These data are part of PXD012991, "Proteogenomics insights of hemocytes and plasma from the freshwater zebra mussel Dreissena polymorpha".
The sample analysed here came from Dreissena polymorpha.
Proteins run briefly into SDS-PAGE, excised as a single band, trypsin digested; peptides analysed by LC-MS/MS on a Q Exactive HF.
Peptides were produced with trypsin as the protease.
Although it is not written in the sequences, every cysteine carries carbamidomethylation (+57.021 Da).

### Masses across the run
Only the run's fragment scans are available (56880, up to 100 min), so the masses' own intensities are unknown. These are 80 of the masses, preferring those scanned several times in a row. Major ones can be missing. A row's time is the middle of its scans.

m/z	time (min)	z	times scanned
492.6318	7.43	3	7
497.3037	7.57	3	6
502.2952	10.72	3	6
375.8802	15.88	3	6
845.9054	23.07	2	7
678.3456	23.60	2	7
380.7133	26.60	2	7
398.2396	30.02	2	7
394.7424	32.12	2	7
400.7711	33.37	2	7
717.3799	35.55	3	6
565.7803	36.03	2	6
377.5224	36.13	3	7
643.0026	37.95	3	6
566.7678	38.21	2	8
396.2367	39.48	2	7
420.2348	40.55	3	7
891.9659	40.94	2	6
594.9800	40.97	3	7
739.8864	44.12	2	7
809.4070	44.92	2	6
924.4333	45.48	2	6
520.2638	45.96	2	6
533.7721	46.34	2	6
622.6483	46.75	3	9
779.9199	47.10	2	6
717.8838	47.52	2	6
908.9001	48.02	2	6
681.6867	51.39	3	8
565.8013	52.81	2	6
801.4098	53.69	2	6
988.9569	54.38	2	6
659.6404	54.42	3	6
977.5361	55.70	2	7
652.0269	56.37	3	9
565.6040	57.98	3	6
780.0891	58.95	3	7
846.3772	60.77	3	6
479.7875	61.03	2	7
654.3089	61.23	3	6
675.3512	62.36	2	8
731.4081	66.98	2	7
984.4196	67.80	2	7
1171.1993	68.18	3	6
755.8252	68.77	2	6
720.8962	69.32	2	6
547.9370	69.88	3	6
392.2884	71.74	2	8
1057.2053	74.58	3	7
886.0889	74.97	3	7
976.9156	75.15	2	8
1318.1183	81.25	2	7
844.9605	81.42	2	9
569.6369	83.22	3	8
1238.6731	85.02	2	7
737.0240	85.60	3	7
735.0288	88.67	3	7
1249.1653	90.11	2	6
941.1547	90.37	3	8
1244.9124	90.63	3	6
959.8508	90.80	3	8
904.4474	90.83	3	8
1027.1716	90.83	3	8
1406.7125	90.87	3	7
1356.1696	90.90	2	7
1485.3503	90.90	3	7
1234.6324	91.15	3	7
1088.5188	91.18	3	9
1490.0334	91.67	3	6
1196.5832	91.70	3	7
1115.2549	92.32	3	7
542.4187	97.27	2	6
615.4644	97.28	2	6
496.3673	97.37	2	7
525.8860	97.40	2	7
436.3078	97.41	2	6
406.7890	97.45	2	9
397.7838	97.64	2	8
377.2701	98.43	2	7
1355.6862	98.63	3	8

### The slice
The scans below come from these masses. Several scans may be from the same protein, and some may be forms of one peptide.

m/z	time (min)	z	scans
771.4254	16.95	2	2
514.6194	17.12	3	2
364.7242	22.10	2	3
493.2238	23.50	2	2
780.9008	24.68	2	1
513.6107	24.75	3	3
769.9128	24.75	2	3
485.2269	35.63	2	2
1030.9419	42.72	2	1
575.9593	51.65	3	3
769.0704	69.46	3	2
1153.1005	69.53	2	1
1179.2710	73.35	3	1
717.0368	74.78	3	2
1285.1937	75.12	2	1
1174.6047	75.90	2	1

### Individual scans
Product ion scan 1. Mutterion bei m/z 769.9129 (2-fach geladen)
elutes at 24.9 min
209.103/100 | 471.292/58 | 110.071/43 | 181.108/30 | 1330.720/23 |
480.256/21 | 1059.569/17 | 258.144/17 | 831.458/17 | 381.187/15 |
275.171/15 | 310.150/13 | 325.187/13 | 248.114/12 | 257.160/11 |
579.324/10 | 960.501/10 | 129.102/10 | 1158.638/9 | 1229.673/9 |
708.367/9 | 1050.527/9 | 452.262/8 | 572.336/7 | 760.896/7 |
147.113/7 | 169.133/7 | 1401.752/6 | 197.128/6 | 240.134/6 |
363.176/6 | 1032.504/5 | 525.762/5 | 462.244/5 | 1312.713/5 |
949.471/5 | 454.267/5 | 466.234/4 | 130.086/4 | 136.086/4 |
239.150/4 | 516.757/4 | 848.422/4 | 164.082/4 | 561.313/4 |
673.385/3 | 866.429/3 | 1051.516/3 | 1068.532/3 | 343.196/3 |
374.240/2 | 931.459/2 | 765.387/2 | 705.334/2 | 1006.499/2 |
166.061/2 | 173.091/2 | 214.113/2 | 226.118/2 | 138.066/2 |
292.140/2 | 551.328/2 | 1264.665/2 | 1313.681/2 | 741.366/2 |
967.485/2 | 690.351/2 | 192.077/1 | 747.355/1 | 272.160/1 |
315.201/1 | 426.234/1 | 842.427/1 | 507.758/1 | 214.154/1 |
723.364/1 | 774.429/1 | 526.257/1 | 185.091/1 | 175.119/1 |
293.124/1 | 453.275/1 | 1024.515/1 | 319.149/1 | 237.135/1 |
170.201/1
Peptide: HATAVVEGTTTPVQK 99%
Protein: Malate dehydrogenase (DPMN_087807, A0A9D4KTC6)
Peak assignments:
110.071	imm. H
129.102	y1-H2O
130.086	y1-NH3
147.113	y1
169.133	internal-PV-CO
173.091	internal-AT
181.108	a2
197.128	internal-PV
209.103	b2
257.160	y2-H2O
258.144	y2-NH3
272.160	internal-TAV
275.171	y2
292.140	b3-H2O
310.150	b3
325.187	internal-PVQ
343.196	internal-ATAV
363.176	b4-H2O
374.240	y3
381.187	b4
426.234	internal-TPVQ
452.262	a5
454.267	y4-NH3
462.244	b5-H2O
471.292	y4
480.256	b5
525.762	b11-H2O²⁺
551.328	a6
561.313	b6-H2O
572.336	y5
579.324	b6
673.385	y6
690.351	b7-H2O
708.367	b7
765.387	b8
774.429	y7
831.458	y8
848.422	b9-H2O
866.429	b9
949.471	b10-H2O
960.501	y9
967.485	b10
1050.527	b11-H2O
1059.569	y10
1068.532	b11
1158.638	y11
1229.673	y12
1264.665	b13
1312.713	y13-H2O
1313.681	y13-NH3
1330.720	y13
1401.752	y14

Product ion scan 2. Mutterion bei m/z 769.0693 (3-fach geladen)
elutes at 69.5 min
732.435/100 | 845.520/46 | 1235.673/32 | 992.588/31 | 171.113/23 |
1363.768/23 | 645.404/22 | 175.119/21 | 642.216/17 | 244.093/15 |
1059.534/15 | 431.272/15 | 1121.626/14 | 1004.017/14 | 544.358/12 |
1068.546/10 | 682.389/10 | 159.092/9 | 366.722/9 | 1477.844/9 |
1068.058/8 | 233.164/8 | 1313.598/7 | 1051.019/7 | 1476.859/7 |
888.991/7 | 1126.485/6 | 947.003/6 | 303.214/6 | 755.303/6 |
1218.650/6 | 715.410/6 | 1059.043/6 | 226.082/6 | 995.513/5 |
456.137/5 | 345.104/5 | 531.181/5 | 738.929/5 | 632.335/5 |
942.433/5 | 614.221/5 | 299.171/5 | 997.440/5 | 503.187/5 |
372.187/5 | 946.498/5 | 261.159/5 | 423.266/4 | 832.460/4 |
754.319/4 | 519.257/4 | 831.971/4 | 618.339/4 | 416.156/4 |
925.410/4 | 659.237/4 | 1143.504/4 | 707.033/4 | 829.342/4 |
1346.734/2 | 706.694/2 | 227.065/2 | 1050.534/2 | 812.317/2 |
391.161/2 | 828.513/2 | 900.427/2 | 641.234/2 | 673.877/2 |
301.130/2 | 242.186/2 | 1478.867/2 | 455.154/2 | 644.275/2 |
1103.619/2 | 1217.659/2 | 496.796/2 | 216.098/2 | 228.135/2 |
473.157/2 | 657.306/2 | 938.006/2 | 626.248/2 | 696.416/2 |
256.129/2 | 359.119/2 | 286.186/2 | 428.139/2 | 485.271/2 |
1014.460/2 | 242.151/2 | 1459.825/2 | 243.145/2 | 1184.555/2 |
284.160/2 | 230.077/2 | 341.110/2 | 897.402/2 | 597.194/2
Peptide: AVQDDNWLKNEFISTIQKR 99%
Protein: Malate dehydrogenase (DPMN_087807, A0A9D4KTC6)
Peak assignments:
159.092	imm. W
171.113	b2
175.119	y1
216.098	internal-QD-CO
228.135	internal-VQ
230.077	internal-DN
233.164	internal-FI-CO
242.151	internal-IQ
242.186	internal-LK
243.145	internal-KN
244.093	internal-QD
261.159	internal-FI
286.186	y2-NH3
299.171	b3
301.130	internal-NW
303.214	y2
345.104	internal-DDN
359.119	internal-QDD
366.722	y6²⁺
372.187	internal-KNE
391.161	internal-NEF
416.156	internal-DNW
423.266	y7²⁺
431.272	y3
485.271	internal-LKNE
496.796	y8²⁺
519.257	internal-KNEF
531.181	internal-DDNW
544.358	y4
618.339	y10²⁺
645.404	y5
657.306	b11²⁺
673.877	y11-NH3²⁺
682.389	y11²⁺
715.410	y6-NH3
732.435	y6
738.929	y12²⁺
812.317	b7-NH3
829.342	b7
831.971	y13²⁺
845.520	y7
888.991	y14²⁺
925.410	b8-NH3
942.433	b8
946.498	y15²⁺
947.003	y15²⁺ iso1
992.588	y8
995.513	y16-NH3²⁺
1004.017	y16²⁺
1059.043	y17-H2O²⁺
1059.534	y17-NH3²⁺
1103.619	y9-H2O
1121.626	y9
1217.659	y10-H2O
1218.650	y10-NH3
1235.673	y10
1346.734	y11-NH3
1363.768	y11
1459.825	y12-NH3
1476.859	y12

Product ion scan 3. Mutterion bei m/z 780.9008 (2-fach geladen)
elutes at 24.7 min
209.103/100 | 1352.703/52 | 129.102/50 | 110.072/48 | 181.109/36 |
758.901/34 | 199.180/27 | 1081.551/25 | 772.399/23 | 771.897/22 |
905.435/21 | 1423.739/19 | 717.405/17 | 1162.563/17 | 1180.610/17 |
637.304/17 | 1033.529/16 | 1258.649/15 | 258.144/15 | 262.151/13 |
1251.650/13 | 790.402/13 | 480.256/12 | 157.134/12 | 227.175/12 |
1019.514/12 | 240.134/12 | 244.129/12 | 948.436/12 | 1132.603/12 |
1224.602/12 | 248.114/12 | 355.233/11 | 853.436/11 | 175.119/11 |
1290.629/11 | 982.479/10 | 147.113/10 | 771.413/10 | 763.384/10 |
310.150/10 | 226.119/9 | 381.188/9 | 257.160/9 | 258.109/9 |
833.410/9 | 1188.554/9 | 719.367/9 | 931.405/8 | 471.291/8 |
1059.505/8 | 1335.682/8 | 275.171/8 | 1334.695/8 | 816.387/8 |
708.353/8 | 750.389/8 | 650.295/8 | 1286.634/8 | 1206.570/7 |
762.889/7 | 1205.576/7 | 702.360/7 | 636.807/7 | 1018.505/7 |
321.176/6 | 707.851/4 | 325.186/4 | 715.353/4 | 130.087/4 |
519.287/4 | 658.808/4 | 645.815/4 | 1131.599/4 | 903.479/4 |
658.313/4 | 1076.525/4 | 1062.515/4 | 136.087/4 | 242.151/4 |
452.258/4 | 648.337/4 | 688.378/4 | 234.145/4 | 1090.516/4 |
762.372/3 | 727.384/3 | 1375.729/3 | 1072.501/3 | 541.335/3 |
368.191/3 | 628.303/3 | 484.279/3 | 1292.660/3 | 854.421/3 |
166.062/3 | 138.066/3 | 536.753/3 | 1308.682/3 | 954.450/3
Compared with scan 1, the neutral mass is about 21.98 Da heavier. The peaks in common include scan 1's b2, b3, b4, b5, y1, y2 and y4. Moved by the same mass: that scan's b11 to 1090.516, b13 to 1286.634, y9 to 982.479, y10 to 1081.551, y11 to 1180.610.
Peptide: HATAVVEGTTTPVQK plus a sodium ion in place of a proton (+21.982 Da), site not determined 90%
Protein: Malate dehydrogenase (DPMN_087807, A0A9D4KTC6)
Peak assignments:
110.072	imm. H
129.102	y1-H2O
130.087	y1-NH3
147.113	y1
181.109	a2
209.103	b2
226.119	internal-ATA-H2O
244.129	internal-ATA
257.160	y2-H2O
258.144	y2-NH3
275.171	y2
310.150	b3
325.186	internal-PVQ
381.188	b4
452.258	a5
471.291	y4
480.256	b5
536.753	b11-H2O²⁺
707.851	b14²⁺
771.897	parent-H2O²⁺
772.399	parent-H2O²⁺ iso1
982.479	y9
1062.515	a11
1072.501	b11-H2O
1081.551	y10
1090.516	b11
1180.610	y11
1251.650	y12
1286.634	b13
1334.695	y13-H2O
1335.682	y13-NH3
1352.703	y13
1423.739	y14

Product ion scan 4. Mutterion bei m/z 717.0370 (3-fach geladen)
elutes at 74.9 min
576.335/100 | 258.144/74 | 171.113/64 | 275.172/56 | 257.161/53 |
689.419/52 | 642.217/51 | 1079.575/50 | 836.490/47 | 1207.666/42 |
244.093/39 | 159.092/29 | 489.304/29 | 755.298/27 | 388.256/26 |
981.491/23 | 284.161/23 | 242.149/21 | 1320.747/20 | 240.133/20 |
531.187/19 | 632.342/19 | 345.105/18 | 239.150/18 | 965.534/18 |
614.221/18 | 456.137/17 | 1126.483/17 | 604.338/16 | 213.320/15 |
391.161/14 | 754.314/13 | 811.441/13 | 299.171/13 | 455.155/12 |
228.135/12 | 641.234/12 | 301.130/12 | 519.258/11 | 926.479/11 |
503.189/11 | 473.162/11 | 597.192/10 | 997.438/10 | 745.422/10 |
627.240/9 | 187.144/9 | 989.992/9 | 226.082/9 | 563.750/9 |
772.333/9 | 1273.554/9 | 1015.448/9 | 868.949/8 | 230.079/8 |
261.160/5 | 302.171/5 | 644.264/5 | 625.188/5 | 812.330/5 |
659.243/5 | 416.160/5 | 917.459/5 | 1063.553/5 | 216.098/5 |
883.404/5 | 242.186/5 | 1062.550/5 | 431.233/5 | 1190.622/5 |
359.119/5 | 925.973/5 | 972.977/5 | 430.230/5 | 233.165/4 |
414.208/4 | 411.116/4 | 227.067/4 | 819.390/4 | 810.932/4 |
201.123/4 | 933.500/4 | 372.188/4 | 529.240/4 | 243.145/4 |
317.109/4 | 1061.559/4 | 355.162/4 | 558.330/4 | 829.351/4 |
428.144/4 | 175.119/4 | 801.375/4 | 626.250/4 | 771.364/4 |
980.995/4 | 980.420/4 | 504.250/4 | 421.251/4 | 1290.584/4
Relative to scan 2, this peptide measures about 156.10 Da lighter. Shared peaks include that scan's b2, b3 and b7. Moved by the same mass: that scan's y3 to 275.172 (y2 here), y4 to 388.256 (y3 here), y5 to 489.304 (y4 here), y6 to 576.335 (y5 here), y7 to 689.419 (y6 here).
Peptide: AVQDDNWLKNEFISTIQK 99%
Protein: Malate dehydrogenase (DPMN_087807, A0A9D4KTC6)
Peak assignments:
159.092	imm. W
171.113	b2
201.123	internal-IS
216.098	internal-QD-CO
228.135	internal-VQ
230.079	internal-DN
233.165	internal-FI-CO
242.149	internal-IQ
242.186	internal-LK
243.145	internal-KN
244.093	internal-QD
257.161	y2-H2O
258.144	y2-NH3
261.160	internal-FI
275.172	y2
284.161	internal-IST-H2O
299.171	b3
301.130	internal-NW
302.171	internal-IST
345.105	internal-DDN
359.119	internal-QDD
372.188	internal-KNE
388.256	y3
391.161	internal-NEF
416.160	internal-DNW
430.230	internal-STIQ
473.162	internal-QDDN
489.304	y4
504.250	internal-NEFI
519.258	internal-KNEF
529.240	internal-DNWL
531.187	internal-DDNW
558.330	y5-H2O
576.335	y5
604.338	y10²⁺
626.250	b6-NH3
689.419	y6
810.932	y13²⁺
812.330	b7-NH3
829.351	b7
836.490	y7
917.459	y15-NH3²⁺
925.973	y15²⁺
965.534	y8
980.995	y16-H2O²⁺
981.491	y16-NH3²⁺
989.992	y16²⁺
1061.559	y9-H2O
1062.550	y9-NH3
1063.553	y9-NH3 iso1
1079.575	y9
1207.666	y10
1320.747	y11

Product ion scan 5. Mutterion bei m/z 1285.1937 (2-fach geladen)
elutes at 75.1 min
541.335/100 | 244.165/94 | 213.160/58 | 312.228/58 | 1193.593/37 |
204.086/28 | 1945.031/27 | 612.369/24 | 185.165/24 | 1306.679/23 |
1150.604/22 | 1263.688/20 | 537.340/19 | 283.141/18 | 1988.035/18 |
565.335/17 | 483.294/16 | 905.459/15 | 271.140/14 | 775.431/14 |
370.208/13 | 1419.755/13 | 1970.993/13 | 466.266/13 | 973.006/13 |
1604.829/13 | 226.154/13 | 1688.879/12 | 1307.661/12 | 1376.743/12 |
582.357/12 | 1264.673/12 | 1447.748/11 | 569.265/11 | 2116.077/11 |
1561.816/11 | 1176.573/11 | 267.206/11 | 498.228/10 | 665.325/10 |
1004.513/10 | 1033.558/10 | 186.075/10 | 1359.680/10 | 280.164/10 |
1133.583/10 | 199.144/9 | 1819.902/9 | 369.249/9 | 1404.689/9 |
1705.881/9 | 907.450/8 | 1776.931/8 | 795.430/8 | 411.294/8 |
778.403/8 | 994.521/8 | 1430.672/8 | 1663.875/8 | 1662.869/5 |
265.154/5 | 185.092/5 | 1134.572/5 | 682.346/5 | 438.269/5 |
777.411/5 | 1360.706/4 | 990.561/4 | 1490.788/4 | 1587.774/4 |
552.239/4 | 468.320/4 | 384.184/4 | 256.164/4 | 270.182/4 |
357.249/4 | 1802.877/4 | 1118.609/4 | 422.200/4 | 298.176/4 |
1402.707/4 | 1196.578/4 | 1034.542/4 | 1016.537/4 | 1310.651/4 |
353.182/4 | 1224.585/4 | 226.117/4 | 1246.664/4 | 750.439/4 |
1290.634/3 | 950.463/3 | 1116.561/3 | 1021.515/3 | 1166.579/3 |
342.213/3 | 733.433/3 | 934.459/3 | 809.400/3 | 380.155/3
Peptide: VIVVGNPANTNALICSK[+43.0058]YAPSIPK 90%
Protein: Malate dehydrogenase (DPMN_087807, A0A9D4KTC6)
Peak assignments:
185.092	internal-PS
185.165	a2
199.144	internal-VV
213.160	b2
226.154	y2-H2O
244.165	y2
256.164	internal-VVG
271.140	internal-VGN
280.164	internal-PSI-H2O
283.141	internal-NPA
298.176	internal-PSI
312.228	b3
357.249	y3
369.249	internal-IVVG
370.208	internal-VVGN
384.184	internal-PANT
411.294	b4
422.200	internal-SK[+43.0058]Y
468.320	b5
498.228	internal-PANTN
541.335	y5
565.335	b6-NH3
569.265	internal-PANTNA
582.357	b6
612.369	y6
733.433	b8-NH3
750.439	b8
775.431	y7
994.521	y18²⁺
1016.537	y9-NH3
1033.558	y9
1133.583	b12-NH3
1150.604	b12
1176.573	y10-NH3
1193.593	y10
1246.664	b13-NH3
1263.688	b13
1306.679	y11
1419.755	y12
1490.788	y13
1604.829	y14
1688.879	y15-NH3
1705.881	y15
1776.931	b17-H2O
1802.877	y16-NH3
1819.902	y16
1970.993	y18-NH3
1988.035	y18

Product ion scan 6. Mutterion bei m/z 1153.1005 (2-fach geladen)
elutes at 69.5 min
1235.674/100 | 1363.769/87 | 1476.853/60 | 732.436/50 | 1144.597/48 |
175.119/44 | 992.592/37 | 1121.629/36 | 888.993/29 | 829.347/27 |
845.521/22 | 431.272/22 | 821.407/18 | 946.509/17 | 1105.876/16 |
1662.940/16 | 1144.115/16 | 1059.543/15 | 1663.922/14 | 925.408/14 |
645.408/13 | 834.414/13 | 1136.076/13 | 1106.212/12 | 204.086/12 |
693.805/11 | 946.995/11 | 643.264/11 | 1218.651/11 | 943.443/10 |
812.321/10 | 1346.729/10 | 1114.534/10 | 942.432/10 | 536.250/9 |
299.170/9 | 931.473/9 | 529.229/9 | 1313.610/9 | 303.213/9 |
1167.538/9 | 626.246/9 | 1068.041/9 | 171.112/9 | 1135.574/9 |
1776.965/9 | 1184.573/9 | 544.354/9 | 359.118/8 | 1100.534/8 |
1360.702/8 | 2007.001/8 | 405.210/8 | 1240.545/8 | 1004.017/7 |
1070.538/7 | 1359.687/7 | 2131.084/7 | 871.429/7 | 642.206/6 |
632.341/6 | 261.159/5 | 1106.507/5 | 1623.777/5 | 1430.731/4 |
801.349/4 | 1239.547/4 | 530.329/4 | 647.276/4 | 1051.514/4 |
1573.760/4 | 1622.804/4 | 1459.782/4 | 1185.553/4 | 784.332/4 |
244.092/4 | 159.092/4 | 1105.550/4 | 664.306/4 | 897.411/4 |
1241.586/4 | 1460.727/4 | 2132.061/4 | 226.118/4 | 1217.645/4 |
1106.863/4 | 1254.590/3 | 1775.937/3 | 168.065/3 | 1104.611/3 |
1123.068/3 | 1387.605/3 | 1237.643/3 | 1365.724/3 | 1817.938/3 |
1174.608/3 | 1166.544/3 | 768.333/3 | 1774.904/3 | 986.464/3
Same neutral mass as scan 2, at another charge and at about the same time. Recurring here: that scan's y8, y9, y10, y11, y12, y14²⁺, y15²⁺ and y16²⁺.
Peptide: AVQDDNWLKNEFISTIQKR 99%
Protein: Malate dehydrogenase (DPMN_087807, A0A9D4KTC6)
Peak assignments:
159.092	imm. W
171.112	b2
175.119	y1
244.092	internal-QD
261.159	internal-FI
299.170	b3
303.213	y2
359.118	internal-QDD
431.272	y3
529.229	b5
544.354	y4
626.246	b6-NH3
643.264	b6
645.408	y5
732.436	y6
801.349	a7
812.321	b7-NH3
829.347	b7
845.521	y7
888.993	y14²⁺
925.408	b8-NH3
942.432	b8
943.443	b8 iso1
946.509	y15²⁺
992.592	y8
1004.017	y16²⁺
1059.543	y17-NH3²⁺
1068.041	y17²⁺
1070.538	b9
1104.611	y9-NH3
1121.629	y9
1144.597	parent-NH3²⁺
1166.544	b10-H2O
1167.538	b10-NH3
1184.573	b10
1217.645	y10-H2O
1218.651	y10-NH3
1235.674	y10
1313.610	b11
1346.729	y11-NH3
1363.769	y11
1476.853	y12
1573.760	b13
1662.940	y13
1776.965	y14
2007.001	y16
2131.084	b18

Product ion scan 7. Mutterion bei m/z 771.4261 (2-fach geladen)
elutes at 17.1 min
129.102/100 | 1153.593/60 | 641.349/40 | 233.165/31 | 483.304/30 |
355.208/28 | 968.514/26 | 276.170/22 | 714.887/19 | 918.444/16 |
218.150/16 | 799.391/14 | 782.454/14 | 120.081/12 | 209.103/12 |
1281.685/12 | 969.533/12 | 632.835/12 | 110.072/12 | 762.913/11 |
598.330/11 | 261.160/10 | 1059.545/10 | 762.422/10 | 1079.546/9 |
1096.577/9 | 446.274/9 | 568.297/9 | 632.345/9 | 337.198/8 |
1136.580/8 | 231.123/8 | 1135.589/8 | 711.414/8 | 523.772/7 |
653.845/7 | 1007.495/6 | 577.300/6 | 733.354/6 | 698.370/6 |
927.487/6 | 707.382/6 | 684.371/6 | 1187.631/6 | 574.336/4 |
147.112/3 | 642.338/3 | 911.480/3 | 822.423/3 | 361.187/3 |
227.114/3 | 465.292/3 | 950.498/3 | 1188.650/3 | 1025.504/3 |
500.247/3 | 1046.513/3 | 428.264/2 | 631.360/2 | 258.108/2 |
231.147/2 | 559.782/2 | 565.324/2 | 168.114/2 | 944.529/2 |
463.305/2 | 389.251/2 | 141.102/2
Peptide: IFKGQGEALDKHAK 99%
Protein: Malate dehydrogenase (DPMN_087807, A0A9D4KTC6)
Peak assignments:
110.072	imm. H
120.081	imm. F
129.102	y1-H2O
147.112	y1
209.103	internal-HA
218.150	y2
233.165	a2
258.108	internal-GEA
261.160	b2
276.170	internal-FK
337.198	y3-H2O
355.208	y3
389.251	b3
428.264	b4-H2O
446.274	b4
465.292	y4-H2O
483.304	y4
568.297	y11-H2O²⁺
574.336	b5
577.300	y11²⁺
598.330	y5
631.360	b6
632.345	y12-H2O²⁺
632.835	y12-NH3²⁺
641.349	y12²⁺
653.845	b12-H2O²⁺
698.370	b13²⁺
711.414	y6
714.887	y13²⁺
762.422	parent-H2O²⁺
762.913	parent-NH3²⁺
782.454	y7
927.487	b9-NH3
950.498	y9-H2O
968.514	y9
1059.545	b10
1079.546	y10-NH3
1096.577	y10
1135.589	y11-H2O
1153.593	y11
1187.631	b11
1281.685	y12

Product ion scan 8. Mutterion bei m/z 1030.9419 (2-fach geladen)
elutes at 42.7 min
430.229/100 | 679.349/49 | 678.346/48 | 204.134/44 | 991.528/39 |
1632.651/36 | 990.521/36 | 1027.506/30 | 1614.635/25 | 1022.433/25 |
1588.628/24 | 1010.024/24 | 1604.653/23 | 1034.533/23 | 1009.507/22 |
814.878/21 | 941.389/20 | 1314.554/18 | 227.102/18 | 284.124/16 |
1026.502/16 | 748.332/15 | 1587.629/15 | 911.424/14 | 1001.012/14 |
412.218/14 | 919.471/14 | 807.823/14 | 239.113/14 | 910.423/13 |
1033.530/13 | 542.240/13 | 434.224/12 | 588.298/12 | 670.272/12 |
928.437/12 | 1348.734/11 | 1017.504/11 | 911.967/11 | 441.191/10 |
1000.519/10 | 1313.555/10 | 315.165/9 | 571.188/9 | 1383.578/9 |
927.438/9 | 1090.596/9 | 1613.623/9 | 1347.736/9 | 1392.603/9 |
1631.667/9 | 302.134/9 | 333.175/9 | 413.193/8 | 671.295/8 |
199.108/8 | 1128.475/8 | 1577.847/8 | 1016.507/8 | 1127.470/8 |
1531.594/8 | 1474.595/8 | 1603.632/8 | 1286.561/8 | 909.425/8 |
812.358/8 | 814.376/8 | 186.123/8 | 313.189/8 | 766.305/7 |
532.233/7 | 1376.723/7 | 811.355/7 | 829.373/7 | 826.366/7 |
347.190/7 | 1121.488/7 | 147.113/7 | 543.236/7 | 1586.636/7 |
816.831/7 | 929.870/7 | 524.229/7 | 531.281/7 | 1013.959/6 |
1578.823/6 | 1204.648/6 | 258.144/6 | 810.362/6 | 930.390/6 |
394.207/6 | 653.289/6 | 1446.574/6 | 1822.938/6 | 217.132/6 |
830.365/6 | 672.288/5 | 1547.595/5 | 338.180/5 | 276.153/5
Peptide: ASCDHVRDWWCGTPEGK 99%
Protein: Malate dehydrogenase (DPMN_087807, A0A9D4KTC6)
Peak assignments:
147.113	y1
186.123	y2-H2O
204.134	y2
284.124	internal-PEG
315.165	y3-H2O
333.175	y3
412.218	y4-H2O
430.229	y4
531.281	y5
571.188	b5
588.298	y6
670.272	b6
748.332	y7
807.823	b13-NH3²⁺
814.376	y13²⁺
826.366	b7
941.389	b8
1022.433	parent-NH3²⁺
1127.470	b9
1128.475	b9 iso1
1313.555	b10
1613.623	b13-H2O
1614.635	b13-NH3
1631.667	b13

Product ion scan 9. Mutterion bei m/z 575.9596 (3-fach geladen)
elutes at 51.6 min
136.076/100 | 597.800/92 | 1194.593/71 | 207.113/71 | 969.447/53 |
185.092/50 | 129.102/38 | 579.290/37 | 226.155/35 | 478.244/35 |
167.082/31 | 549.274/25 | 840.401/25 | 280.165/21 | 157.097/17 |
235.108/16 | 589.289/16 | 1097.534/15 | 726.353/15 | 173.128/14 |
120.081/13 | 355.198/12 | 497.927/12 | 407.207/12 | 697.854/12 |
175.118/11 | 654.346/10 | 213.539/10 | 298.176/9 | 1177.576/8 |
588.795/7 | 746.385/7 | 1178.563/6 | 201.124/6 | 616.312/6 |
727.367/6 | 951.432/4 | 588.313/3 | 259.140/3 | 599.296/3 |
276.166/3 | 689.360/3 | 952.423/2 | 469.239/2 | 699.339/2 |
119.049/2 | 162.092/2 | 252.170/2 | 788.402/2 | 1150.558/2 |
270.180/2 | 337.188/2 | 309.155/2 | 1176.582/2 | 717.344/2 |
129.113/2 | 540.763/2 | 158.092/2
Peptide: YAPSIPKENFTAMTR 99%
Protein: Malate dehydrogenase (DPMN_087807, A0A9D4KTC6)
Peak assignments:
120.081	imm. F
129.113	imm. R
136.076	imm. Y
157.097	internal-PS-CO
158.092	y1-NH3
167.082	internal-PS-H2O
173.128	internal-SI-CO
175.118	y1
185.092	internal-PS
201.124	internal-SI
207.113	a2
226.155	internal-PK
235.108	b2
259.140	y2-NH3
276.166	y2
280.165	internal-PSI-H2O
298.176	internal-PSI
337.188	internal-PKE-H2O
355.198	internal-PKE
407.207	y3
469.239	internal-PKEN
478.244	y4
497.927	y13³⁺
540.763	y9-NH3²⁺
549.274	y9²⁺
579.290	y5
588.795	y10-H2O²⁺
589.289	y10-NH3²⁺
597.800	y10²⁺
616.312	internal-PKENF
654.346	y11²⁺
697.854	y12²⁺
717.344	b13-NH3²⁺
726.353	y6
746.385	y13²⁺
840.401	y7
951.432	y8-H2O
952.423	y8-NH3
969.447	y8
1097.534	y9
1176.582	y10-H2O
1177.576	y10-NH3
1194.593	y10

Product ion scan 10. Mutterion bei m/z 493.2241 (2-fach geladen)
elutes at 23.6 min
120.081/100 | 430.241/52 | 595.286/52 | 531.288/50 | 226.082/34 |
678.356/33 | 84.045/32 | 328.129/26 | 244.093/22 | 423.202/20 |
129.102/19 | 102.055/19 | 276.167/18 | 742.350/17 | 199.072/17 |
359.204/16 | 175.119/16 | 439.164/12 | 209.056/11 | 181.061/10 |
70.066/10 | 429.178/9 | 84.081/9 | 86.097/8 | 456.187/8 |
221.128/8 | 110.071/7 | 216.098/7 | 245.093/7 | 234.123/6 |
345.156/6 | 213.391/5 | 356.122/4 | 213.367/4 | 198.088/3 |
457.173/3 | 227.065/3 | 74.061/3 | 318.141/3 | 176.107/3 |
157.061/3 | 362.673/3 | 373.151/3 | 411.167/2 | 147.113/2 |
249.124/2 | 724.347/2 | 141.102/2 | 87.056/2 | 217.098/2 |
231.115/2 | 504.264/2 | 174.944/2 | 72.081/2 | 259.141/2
Peptide: ENFTAM[+15.9949]TR 99%
Protein: Malate dehydrogenase (DPMN_087807, A0A9D4KTC6)
Peak assignments:
74.061	imm. T
84.045	imm. E-H2O
87.056	imm. N
102.055	a1
120.081	imm. F
175.119	y1
216.098	a2
221.128	internal-FT-CO
226.082	b2-H2O
227.065	b2-NH3
231.115	internal-FT-H2O
244.093	b2
249.124	internal-FT
259.141	y2-NH3
276.167	y2
359.204	y3-CH4SO
362.673	y6-H2O²⁺
373.151	b3-H2O
423.202	y3
430.241	y4-CH4SO
531.288	y5-CH4SO
595.286	y5
678.356	y6-CH4SO
724.347	y6-H2O
742.350	y6

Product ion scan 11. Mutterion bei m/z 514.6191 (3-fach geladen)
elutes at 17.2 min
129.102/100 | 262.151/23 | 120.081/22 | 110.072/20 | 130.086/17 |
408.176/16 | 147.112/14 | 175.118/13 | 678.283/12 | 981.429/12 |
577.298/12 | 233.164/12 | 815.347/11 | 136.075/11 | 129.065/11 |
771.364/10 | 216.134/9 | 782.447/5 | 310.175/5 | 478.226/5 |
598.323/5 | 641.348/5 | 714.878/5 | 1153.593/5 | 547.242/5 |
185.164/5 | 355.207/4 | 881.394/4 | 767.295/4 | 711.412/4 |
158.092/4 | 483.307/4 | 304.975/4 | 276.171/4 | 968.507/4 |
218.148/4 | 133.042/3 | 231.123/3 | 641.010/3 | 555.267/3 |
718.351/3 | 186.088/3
The same neutral mass as scan 7, in a different charge state and at about the same time. The peaks in common include that scan's y5, y6, y7, y9, y11, y11²⁺, y12²⁺ and y13²⁺.
Peptide: IFKGQGEALDKHAK 99%
Protein: Malate dehydrogenase (DPMN_087807, A0A9D4KTC6)
Peak assignments:
110.072	imm. H
120.081	imm. F
129.102	y1-H2O
130.086	y1-NH3
147.112	y1
218.148	y2
233.164	a2
355.207	y3
483.307	y4
577.298	y11²⁺
598.323	y5
641.348	y12²⁺
711.412	y6
714.878	y13²⁺
782.447	y7
968.507	y9
1153.593	y11

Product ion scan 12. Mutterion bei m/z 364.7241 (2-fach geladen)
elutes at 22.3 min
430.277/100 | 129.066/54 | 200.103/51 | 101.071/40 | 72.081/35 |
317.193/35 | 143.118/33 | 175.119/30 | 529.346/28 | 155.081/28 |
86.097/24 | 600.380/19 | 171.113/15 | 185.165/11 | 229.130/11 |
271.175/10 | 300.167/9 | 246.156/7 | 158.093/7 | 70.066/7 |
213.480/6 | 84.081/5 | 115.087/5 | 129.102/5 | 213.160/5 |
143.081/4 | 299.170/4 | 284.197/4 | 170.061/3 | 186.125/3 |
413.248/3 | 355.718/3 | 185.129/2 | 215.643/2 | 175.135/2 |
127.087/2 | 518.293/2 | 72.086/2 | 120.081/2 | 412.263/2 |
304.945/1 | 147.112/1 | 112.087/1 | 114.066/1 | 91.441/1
Peptide: GAAVIAAR 99%
Protein: Malate dehydrogenase (DPMN_087807, A0A9D4KTC6)
Peak assignments:
72.081	imm. V
86.097	imm. L/I
101.071	a2
112.087	imm. R-NH3
115.087	internal-AA-CO
129.066	b2
143.081	internal-AA
143.118	internal-AV-CO
158.093	y1-NH3
171.113	internal-AV
175.119	y1
185.129	internal-IA
185.165	internal-VI-CO
200.103	b3
213.160	internal-VI
215.643	y4²⁺
229.130	y2-NH3
246.156	y2
271.175	a4
284.197	internal-AVI
299.170	b4
300.167	y3-NH3
317.193	y3
355.718	parent-H2O²⁺
412.263	y4-H2O
413.248	y4-NH3
430.277	y4
529.346	y5
600.380	y6

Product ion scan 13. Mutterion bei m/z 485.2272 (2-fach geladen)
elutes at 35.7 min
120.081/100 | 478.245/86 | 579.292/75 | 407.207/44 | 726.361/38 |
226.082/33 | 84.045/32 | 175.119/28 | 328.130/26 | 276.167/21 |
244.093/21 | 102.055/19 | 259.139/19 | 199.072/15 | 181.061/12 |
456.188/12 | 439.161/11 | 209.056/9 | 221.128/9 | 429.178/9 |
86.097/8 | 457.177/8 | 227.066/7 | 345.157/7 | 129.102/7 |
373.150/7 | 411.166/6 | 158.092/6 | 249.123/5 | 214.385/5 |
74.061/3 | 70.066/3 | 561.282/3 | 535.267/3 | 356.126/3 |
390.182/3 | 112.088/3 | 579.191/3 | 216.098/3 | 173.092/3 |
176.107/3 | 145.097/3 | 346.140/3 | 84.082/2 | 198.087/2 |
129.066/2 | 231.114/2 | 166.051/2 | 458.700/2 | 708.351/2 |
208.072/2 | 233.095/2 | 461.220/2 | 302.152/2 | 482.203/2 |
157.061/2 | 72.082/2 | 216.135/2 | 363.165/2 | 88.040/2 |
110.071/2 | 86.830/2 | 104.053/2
Compared with scan 10, the neutral mass is about 15.99 Da lighter. Shared peaks include scan 10's b2, y1 and y2. Moved by the same mass: that scan's y3 to 407.207, y5 to 579.292, y6 to 726.361.
Peptide: ENFTAMTR 99%
Protein: Malate dehydrogenase (DPMN_087807, A0A9D4KTC6)
Peak assignments:
74.061	imm. T
84.045	imm. E-H2O
102.055	a1
104.053	imm. M
112.088	imm. R-NH3
120.081	imm. F
145.097	internal-TA-CO
158.092	y1-NH3
173.092	internal-TA
175.119	y1
216.098	a2
221.128	internal-FT-CO
226.082	b2-H2O
227.066	b2-NH3
231.114	y4-NH3²⁺
233.095	internal-MT
244.093	b2
249.123	internal-FT
259.139	y2-NH3
276.167	y2
363.165	a3
373.150	b3-H2O
390.182	y3-NH3
407.207	y3
461.220	y4-NH3
478.245	y4
561.282	y5-H2O
579.292	y5
708.351	y6-H2O
726.361	y6

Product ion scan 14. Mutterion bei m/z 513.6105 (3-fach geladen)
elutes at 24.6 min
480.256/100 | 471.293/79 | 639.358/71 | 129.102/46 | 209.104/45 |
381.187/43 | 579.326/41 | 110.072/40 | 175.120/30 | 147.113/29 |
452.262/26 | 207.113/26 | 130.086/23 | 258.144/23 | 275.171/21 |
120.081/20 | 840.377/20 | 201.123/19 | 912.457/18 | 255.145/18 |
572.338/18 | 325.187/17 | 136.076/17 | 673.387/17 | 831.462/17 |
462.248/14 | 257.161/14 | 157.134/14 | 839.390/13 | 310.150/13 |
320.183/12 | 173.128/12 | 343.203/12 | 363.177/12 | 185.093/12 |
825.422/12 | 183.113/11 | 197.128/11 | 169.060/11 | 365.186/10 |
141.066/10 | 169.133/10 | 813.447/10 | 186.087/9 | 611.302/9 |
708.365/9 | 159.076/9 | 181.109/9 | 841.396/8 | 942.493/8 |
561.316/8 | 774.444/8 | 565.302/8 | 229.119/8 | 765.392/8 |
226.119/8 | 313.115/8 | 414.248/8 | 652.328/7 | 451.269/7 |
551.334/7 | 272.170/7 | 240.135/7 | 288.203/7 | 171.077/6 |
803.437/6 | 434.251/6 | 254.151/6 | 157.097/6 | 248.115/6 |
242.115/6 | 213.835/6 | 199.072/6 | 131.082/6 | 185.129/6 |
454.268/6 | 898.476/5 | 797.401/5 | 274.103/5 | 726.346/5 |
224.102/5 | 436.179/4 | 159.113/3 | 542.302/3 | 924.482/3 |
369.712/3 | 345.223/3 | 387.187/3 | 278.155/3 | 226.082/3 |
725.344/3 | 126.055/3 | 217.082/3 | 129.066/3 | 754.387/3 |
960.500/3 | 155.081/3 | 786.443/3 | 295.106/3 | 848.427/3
Same neutral mass as scan 1, at another charge and at about the same time. Recurring here: that scan's y1, y2, y4, y5, y6, y7, y8 and y9.
Peptide: HATAVVEGTTTPVQK 99%
Protein: Malate dehydrogenase (DPMN_087807, A0A9D4KTC6)
Peak assignments:
110.072	imm. H
129.102	y1-H2O
130.086	y1-NH3
131.082	internal-GT-CO
141.066	internal-GT-H2O
147.113	y1
159.076	internal-GT
169.133	internal-PV-CO
181.109	a2
197.128	internal-PV
201.123	internal-VE-CO
209.104	b2
229.119	internal-VE
257.161	y2-H2O
258.144	y2-NH3
275.171	y2
310.150	b3
325.187	internal-PVQ
363.177	b4-H2O
381.187	b4
387.187	internal-VEGT
452.262	a5
454.268	y4-NH3
462.248	b5-H2O
471.293	y4
480.256	b5
551.334	a6
561.316	b6-H2O
572.338	y5
579.326	b6
673.387	y6
708.365	b7
765.392	b8
774.444	y7
813.447	y8-H2O
831.462	y8
848.427	b9-H2O
942.493	y9-H2O
960.500	y9

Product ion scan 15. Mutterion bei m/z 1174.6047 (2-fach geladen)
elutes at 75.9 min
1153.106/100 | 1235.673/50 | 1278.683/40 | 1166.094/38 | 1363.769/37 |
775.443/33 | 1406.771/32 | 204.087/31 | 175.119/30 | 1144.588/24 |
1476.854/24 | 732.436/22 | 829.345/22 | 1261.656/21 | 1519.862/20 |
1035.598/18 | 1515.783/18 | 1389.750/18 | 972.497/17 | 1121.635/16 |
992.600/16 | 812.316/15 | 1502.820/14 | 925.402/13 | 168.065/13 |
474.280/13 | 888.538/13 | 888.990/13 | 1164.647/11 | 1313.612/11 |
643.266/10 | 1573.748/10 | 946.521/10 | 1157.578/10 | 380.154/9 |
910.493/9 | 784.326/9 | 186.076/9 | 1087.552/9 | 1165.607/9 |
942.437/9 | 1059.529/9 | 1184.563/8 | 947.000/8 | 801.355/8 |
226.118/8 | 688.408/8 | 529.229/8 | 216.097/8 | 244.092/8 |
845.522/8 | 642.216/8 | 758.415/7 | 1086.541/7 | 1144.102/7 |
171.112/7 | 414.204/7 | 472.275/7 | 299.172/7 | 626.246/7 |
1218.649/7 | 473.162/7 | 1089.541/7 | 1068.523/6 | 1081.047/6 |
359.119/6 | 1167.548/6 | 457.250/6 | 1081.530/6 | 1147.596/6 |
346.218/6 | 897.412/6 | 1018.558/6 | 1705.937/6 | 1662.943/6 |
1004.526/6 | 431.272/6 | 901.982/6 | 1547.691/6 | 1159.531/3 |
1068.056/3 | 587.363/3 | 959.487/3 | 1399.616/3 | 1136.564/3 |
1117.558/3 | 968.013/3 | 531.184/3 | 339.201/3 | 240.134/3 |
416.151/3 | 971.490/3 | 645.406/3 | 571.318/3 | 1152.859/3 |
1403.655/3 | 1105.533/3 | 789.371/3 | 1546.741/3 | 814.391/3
Against scan 6, the neutral mass is about 43.01 Da heavier. Recurring here: that scan's b5, b6, b7, b8, b10, b11, b13 and y1. Moved by the same mass: scan 6's y2 to 346.218, y3 to 474.280, y4 to 587.363, y5 to 688.408, y6 to 775.443.
Peptide: AVQDDNWLKNEFISTIQK[+43.0058]R 90%
Protein: Malate dehydrogenase (DPMN_087807, A0A9D4KTC6)
Peak assignments:
171.112	b2
175.119	y1
216.097	internal-QD-CO
244.092	internal-QD
299.172	b3
346.218	y2
359.119	internal-QDD
414.204	b4
457.250	y3-NH3
473.162	internal-QDDN
474.280	y3
529.229	b5
531.184	internal-DDNW
587.363	y4
626.246	b6-NH3
643.266	b6
688.408	y5
758.415	y6-NH3
775.443	y6
801.355	a7
812.316	b7-NH3
829.345	b7
888.538	y7
901.982	y14-NH3²⁺
910.493	y14²⁺
925.402	b8-NH3
942.437	b8
959.487	y15-NH3²⁺
968.013	y15²⁺
1018.558	y8-NH3
1035.598	y8
1081.047	y17-NH3²⁺
1087.552	b18²⁺
1089.541	y17²⁺
1147.596	y9-NH3
1164.647	y9
1165.607	parent-H2O²⁺
1166.094	parent-NH3²⁺
1167.548	b10-NH3
1184.563	b10
1261.656	y10-NH3
1278.683	y10
1313.612	b11
1389.750	y11-NH3
1406.771	y11
1502.820	y12-NH3
1519.862	y12
1573.748	b13
1705.937	y13

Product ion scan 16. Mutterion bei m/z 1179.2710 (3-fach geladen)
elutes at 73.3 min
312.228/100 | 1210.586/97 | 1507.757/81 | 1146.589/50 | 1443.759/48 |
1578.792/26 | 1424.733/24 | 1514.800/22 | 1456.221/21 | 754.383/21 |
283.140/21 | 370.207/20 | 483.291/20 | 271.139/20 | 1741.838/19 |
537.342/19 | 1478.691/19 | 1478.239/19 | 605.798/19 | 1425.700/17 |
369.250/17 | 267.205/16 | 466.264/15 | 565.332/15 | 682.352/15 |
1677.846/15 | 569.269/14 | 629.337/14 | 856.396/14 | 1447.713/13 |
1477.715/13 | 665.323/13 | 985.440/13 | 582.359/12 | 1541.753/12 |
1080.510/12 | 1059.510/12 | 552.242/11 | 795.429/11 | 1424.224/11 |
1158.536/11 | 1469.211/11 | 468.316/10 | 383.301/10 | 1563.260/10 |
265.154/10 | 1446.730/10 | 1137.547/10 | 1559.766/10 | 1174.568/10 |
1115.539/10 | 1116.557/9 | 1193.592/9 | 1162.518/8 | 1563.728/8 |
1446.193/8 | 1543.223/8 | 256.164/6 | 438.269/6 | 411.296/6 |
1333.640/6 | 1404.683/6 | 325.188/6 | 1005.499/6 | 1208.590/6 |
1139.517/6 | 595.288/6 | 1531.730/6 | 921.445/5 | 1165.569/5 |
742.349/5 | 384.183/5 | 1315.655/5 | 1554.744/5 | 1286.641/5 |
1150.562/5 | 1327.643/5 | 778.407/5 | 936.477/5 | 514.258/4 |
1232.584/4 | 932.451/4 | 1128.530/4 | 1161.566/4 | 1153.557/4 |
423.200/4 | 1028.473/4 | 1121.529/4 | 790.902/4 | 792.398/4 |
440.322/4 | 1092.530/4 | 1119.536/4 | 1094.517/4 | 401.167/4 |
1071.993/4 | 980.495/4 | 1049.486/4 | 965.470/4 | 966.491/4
Peptide: VIVVGNPANTNALICSK[+43.0058]YAPSIPKENFTAM[+15.9949]TR 35%
Protein: Malate dehydrogenase (DPMN_087807, A0A9D4KTC6), if the peptide is right
Peak assignments:
256.164	internal-VVG
271.139	internal-VGN
283.140	internal-NPA
312.228	b3
369.250	internal-IVVG
370.207	internal-VVGN
383.301	a4
411.296	b4
423.200	y3
440.322	a5
468.316	b5
565.332	b6-NH3
569.269	internal-PANTNA
582.359	b6
595.288	y5
605.798	y10²⁺
742.349	y6
754.383	y13²⁺
792.398	y7-CH4SO
856.396	y7
921.445	y8-CH4SO
985.440	y8
1071.993	y18-NH3²⁺
1080.510	y18²⁺
1128.530	y19-NH3²⁺
1146.589	y10-CH4SO
1193.592	y20²⁺
1210.586	y10
1327.643	y23-H2O²⁺
1443.759	y13-CH4SO
1469.211	y26-NH3²⁺
1477.715	y26²⁺
1507.757	y13
1514.800	y14-CH4SO
1554.744	y28-NH3²⁺
1563.260	y28²⁺
1578.792	y14
1677.846	y15-CH4SO
1741.838	y15

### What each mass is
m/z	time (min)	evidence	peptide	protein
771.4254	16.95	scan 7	IFKGQGEALDKHAK	Malate dehydrogenase (A0A9D4KTC6)
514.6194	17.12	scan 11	IFKGQGEALDKHAK	Malate dehydrogenase (A0A9D4KTC6)
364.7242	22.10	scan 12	GAAVIAAR	Malate dehydrogenase (A0A9D4KTC6)
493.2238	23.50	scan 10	ENFTAM[+15.9949]TR	Malate dehydrogenase (A0A9D4KTC6)
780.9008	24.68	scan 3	HATAVVEGTTTPVQK plus a sodium ion in place of a proton (+21.982 Da), site not determined	Malate dehydrogenase (A0A9D4KTC6)
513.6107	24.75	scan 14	HATAVVEGTTTPVQK	Malate dehydrogenase (A0A9D4KTC6)
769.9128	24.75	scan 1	HATAVVEGTTTPVQK	Malate dehydrogenase (A0A9D4KTC6)
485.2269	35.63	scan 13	ENFTAMTR	Malate dehydrogenase (A0A9D4KTC6)
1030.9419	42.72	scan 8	ASCDHVRDWWCGTPEGK	Malate dehydrogenase (A0A9D4KTC6)
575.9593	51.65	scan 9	YAPSIPKENFTAMTR	Malate dehydrogenase (A0A9D4KTC6)
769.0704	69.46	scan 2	AVQDDNWLKNEFISTIQKR	Malate dehydrogenase (A0A9D4KTC6)
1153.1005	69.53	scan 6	AVQDDNWLKNEFISTIQKR	Malate dehydrogenase (A0A9D4KTC6)
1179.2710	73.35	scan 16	VIVVGNPANTNALICSK[+43.0058]YAPSIPKENFTAM[+15.9949]TR (only a guess)	Malate dehydrogenase (A0A9D4KTC6), if the peptide is right
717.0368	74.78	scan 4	AVQDDNWLKNEFISTIQK	Malate dehydrogenase (A0A9D4KTC6)
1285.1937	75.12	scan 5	VIVVGNPANTNALICSK[+43.0058]YAPSIPK	Malate dehydrogenase (A0A9D4KTC6)
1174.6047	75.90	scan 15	AVQDDNWLKNEFISTIQK[+43.0058]R	Malate dehydrogenase (A0A9D4KTC6)

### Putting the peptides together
- Scans 1, 2, 3, 4, 5, 6, 7, 8, 9, 10, 11, 12, 13, 14 and 15: 9 peptides of Malate dehydrogenase (DPMN_087807, A0A9D4KTC6). These scans cover residues 108-121, 126-157, 197-238 and 249-265 of its 333 residues. Scan 16 may belong here too.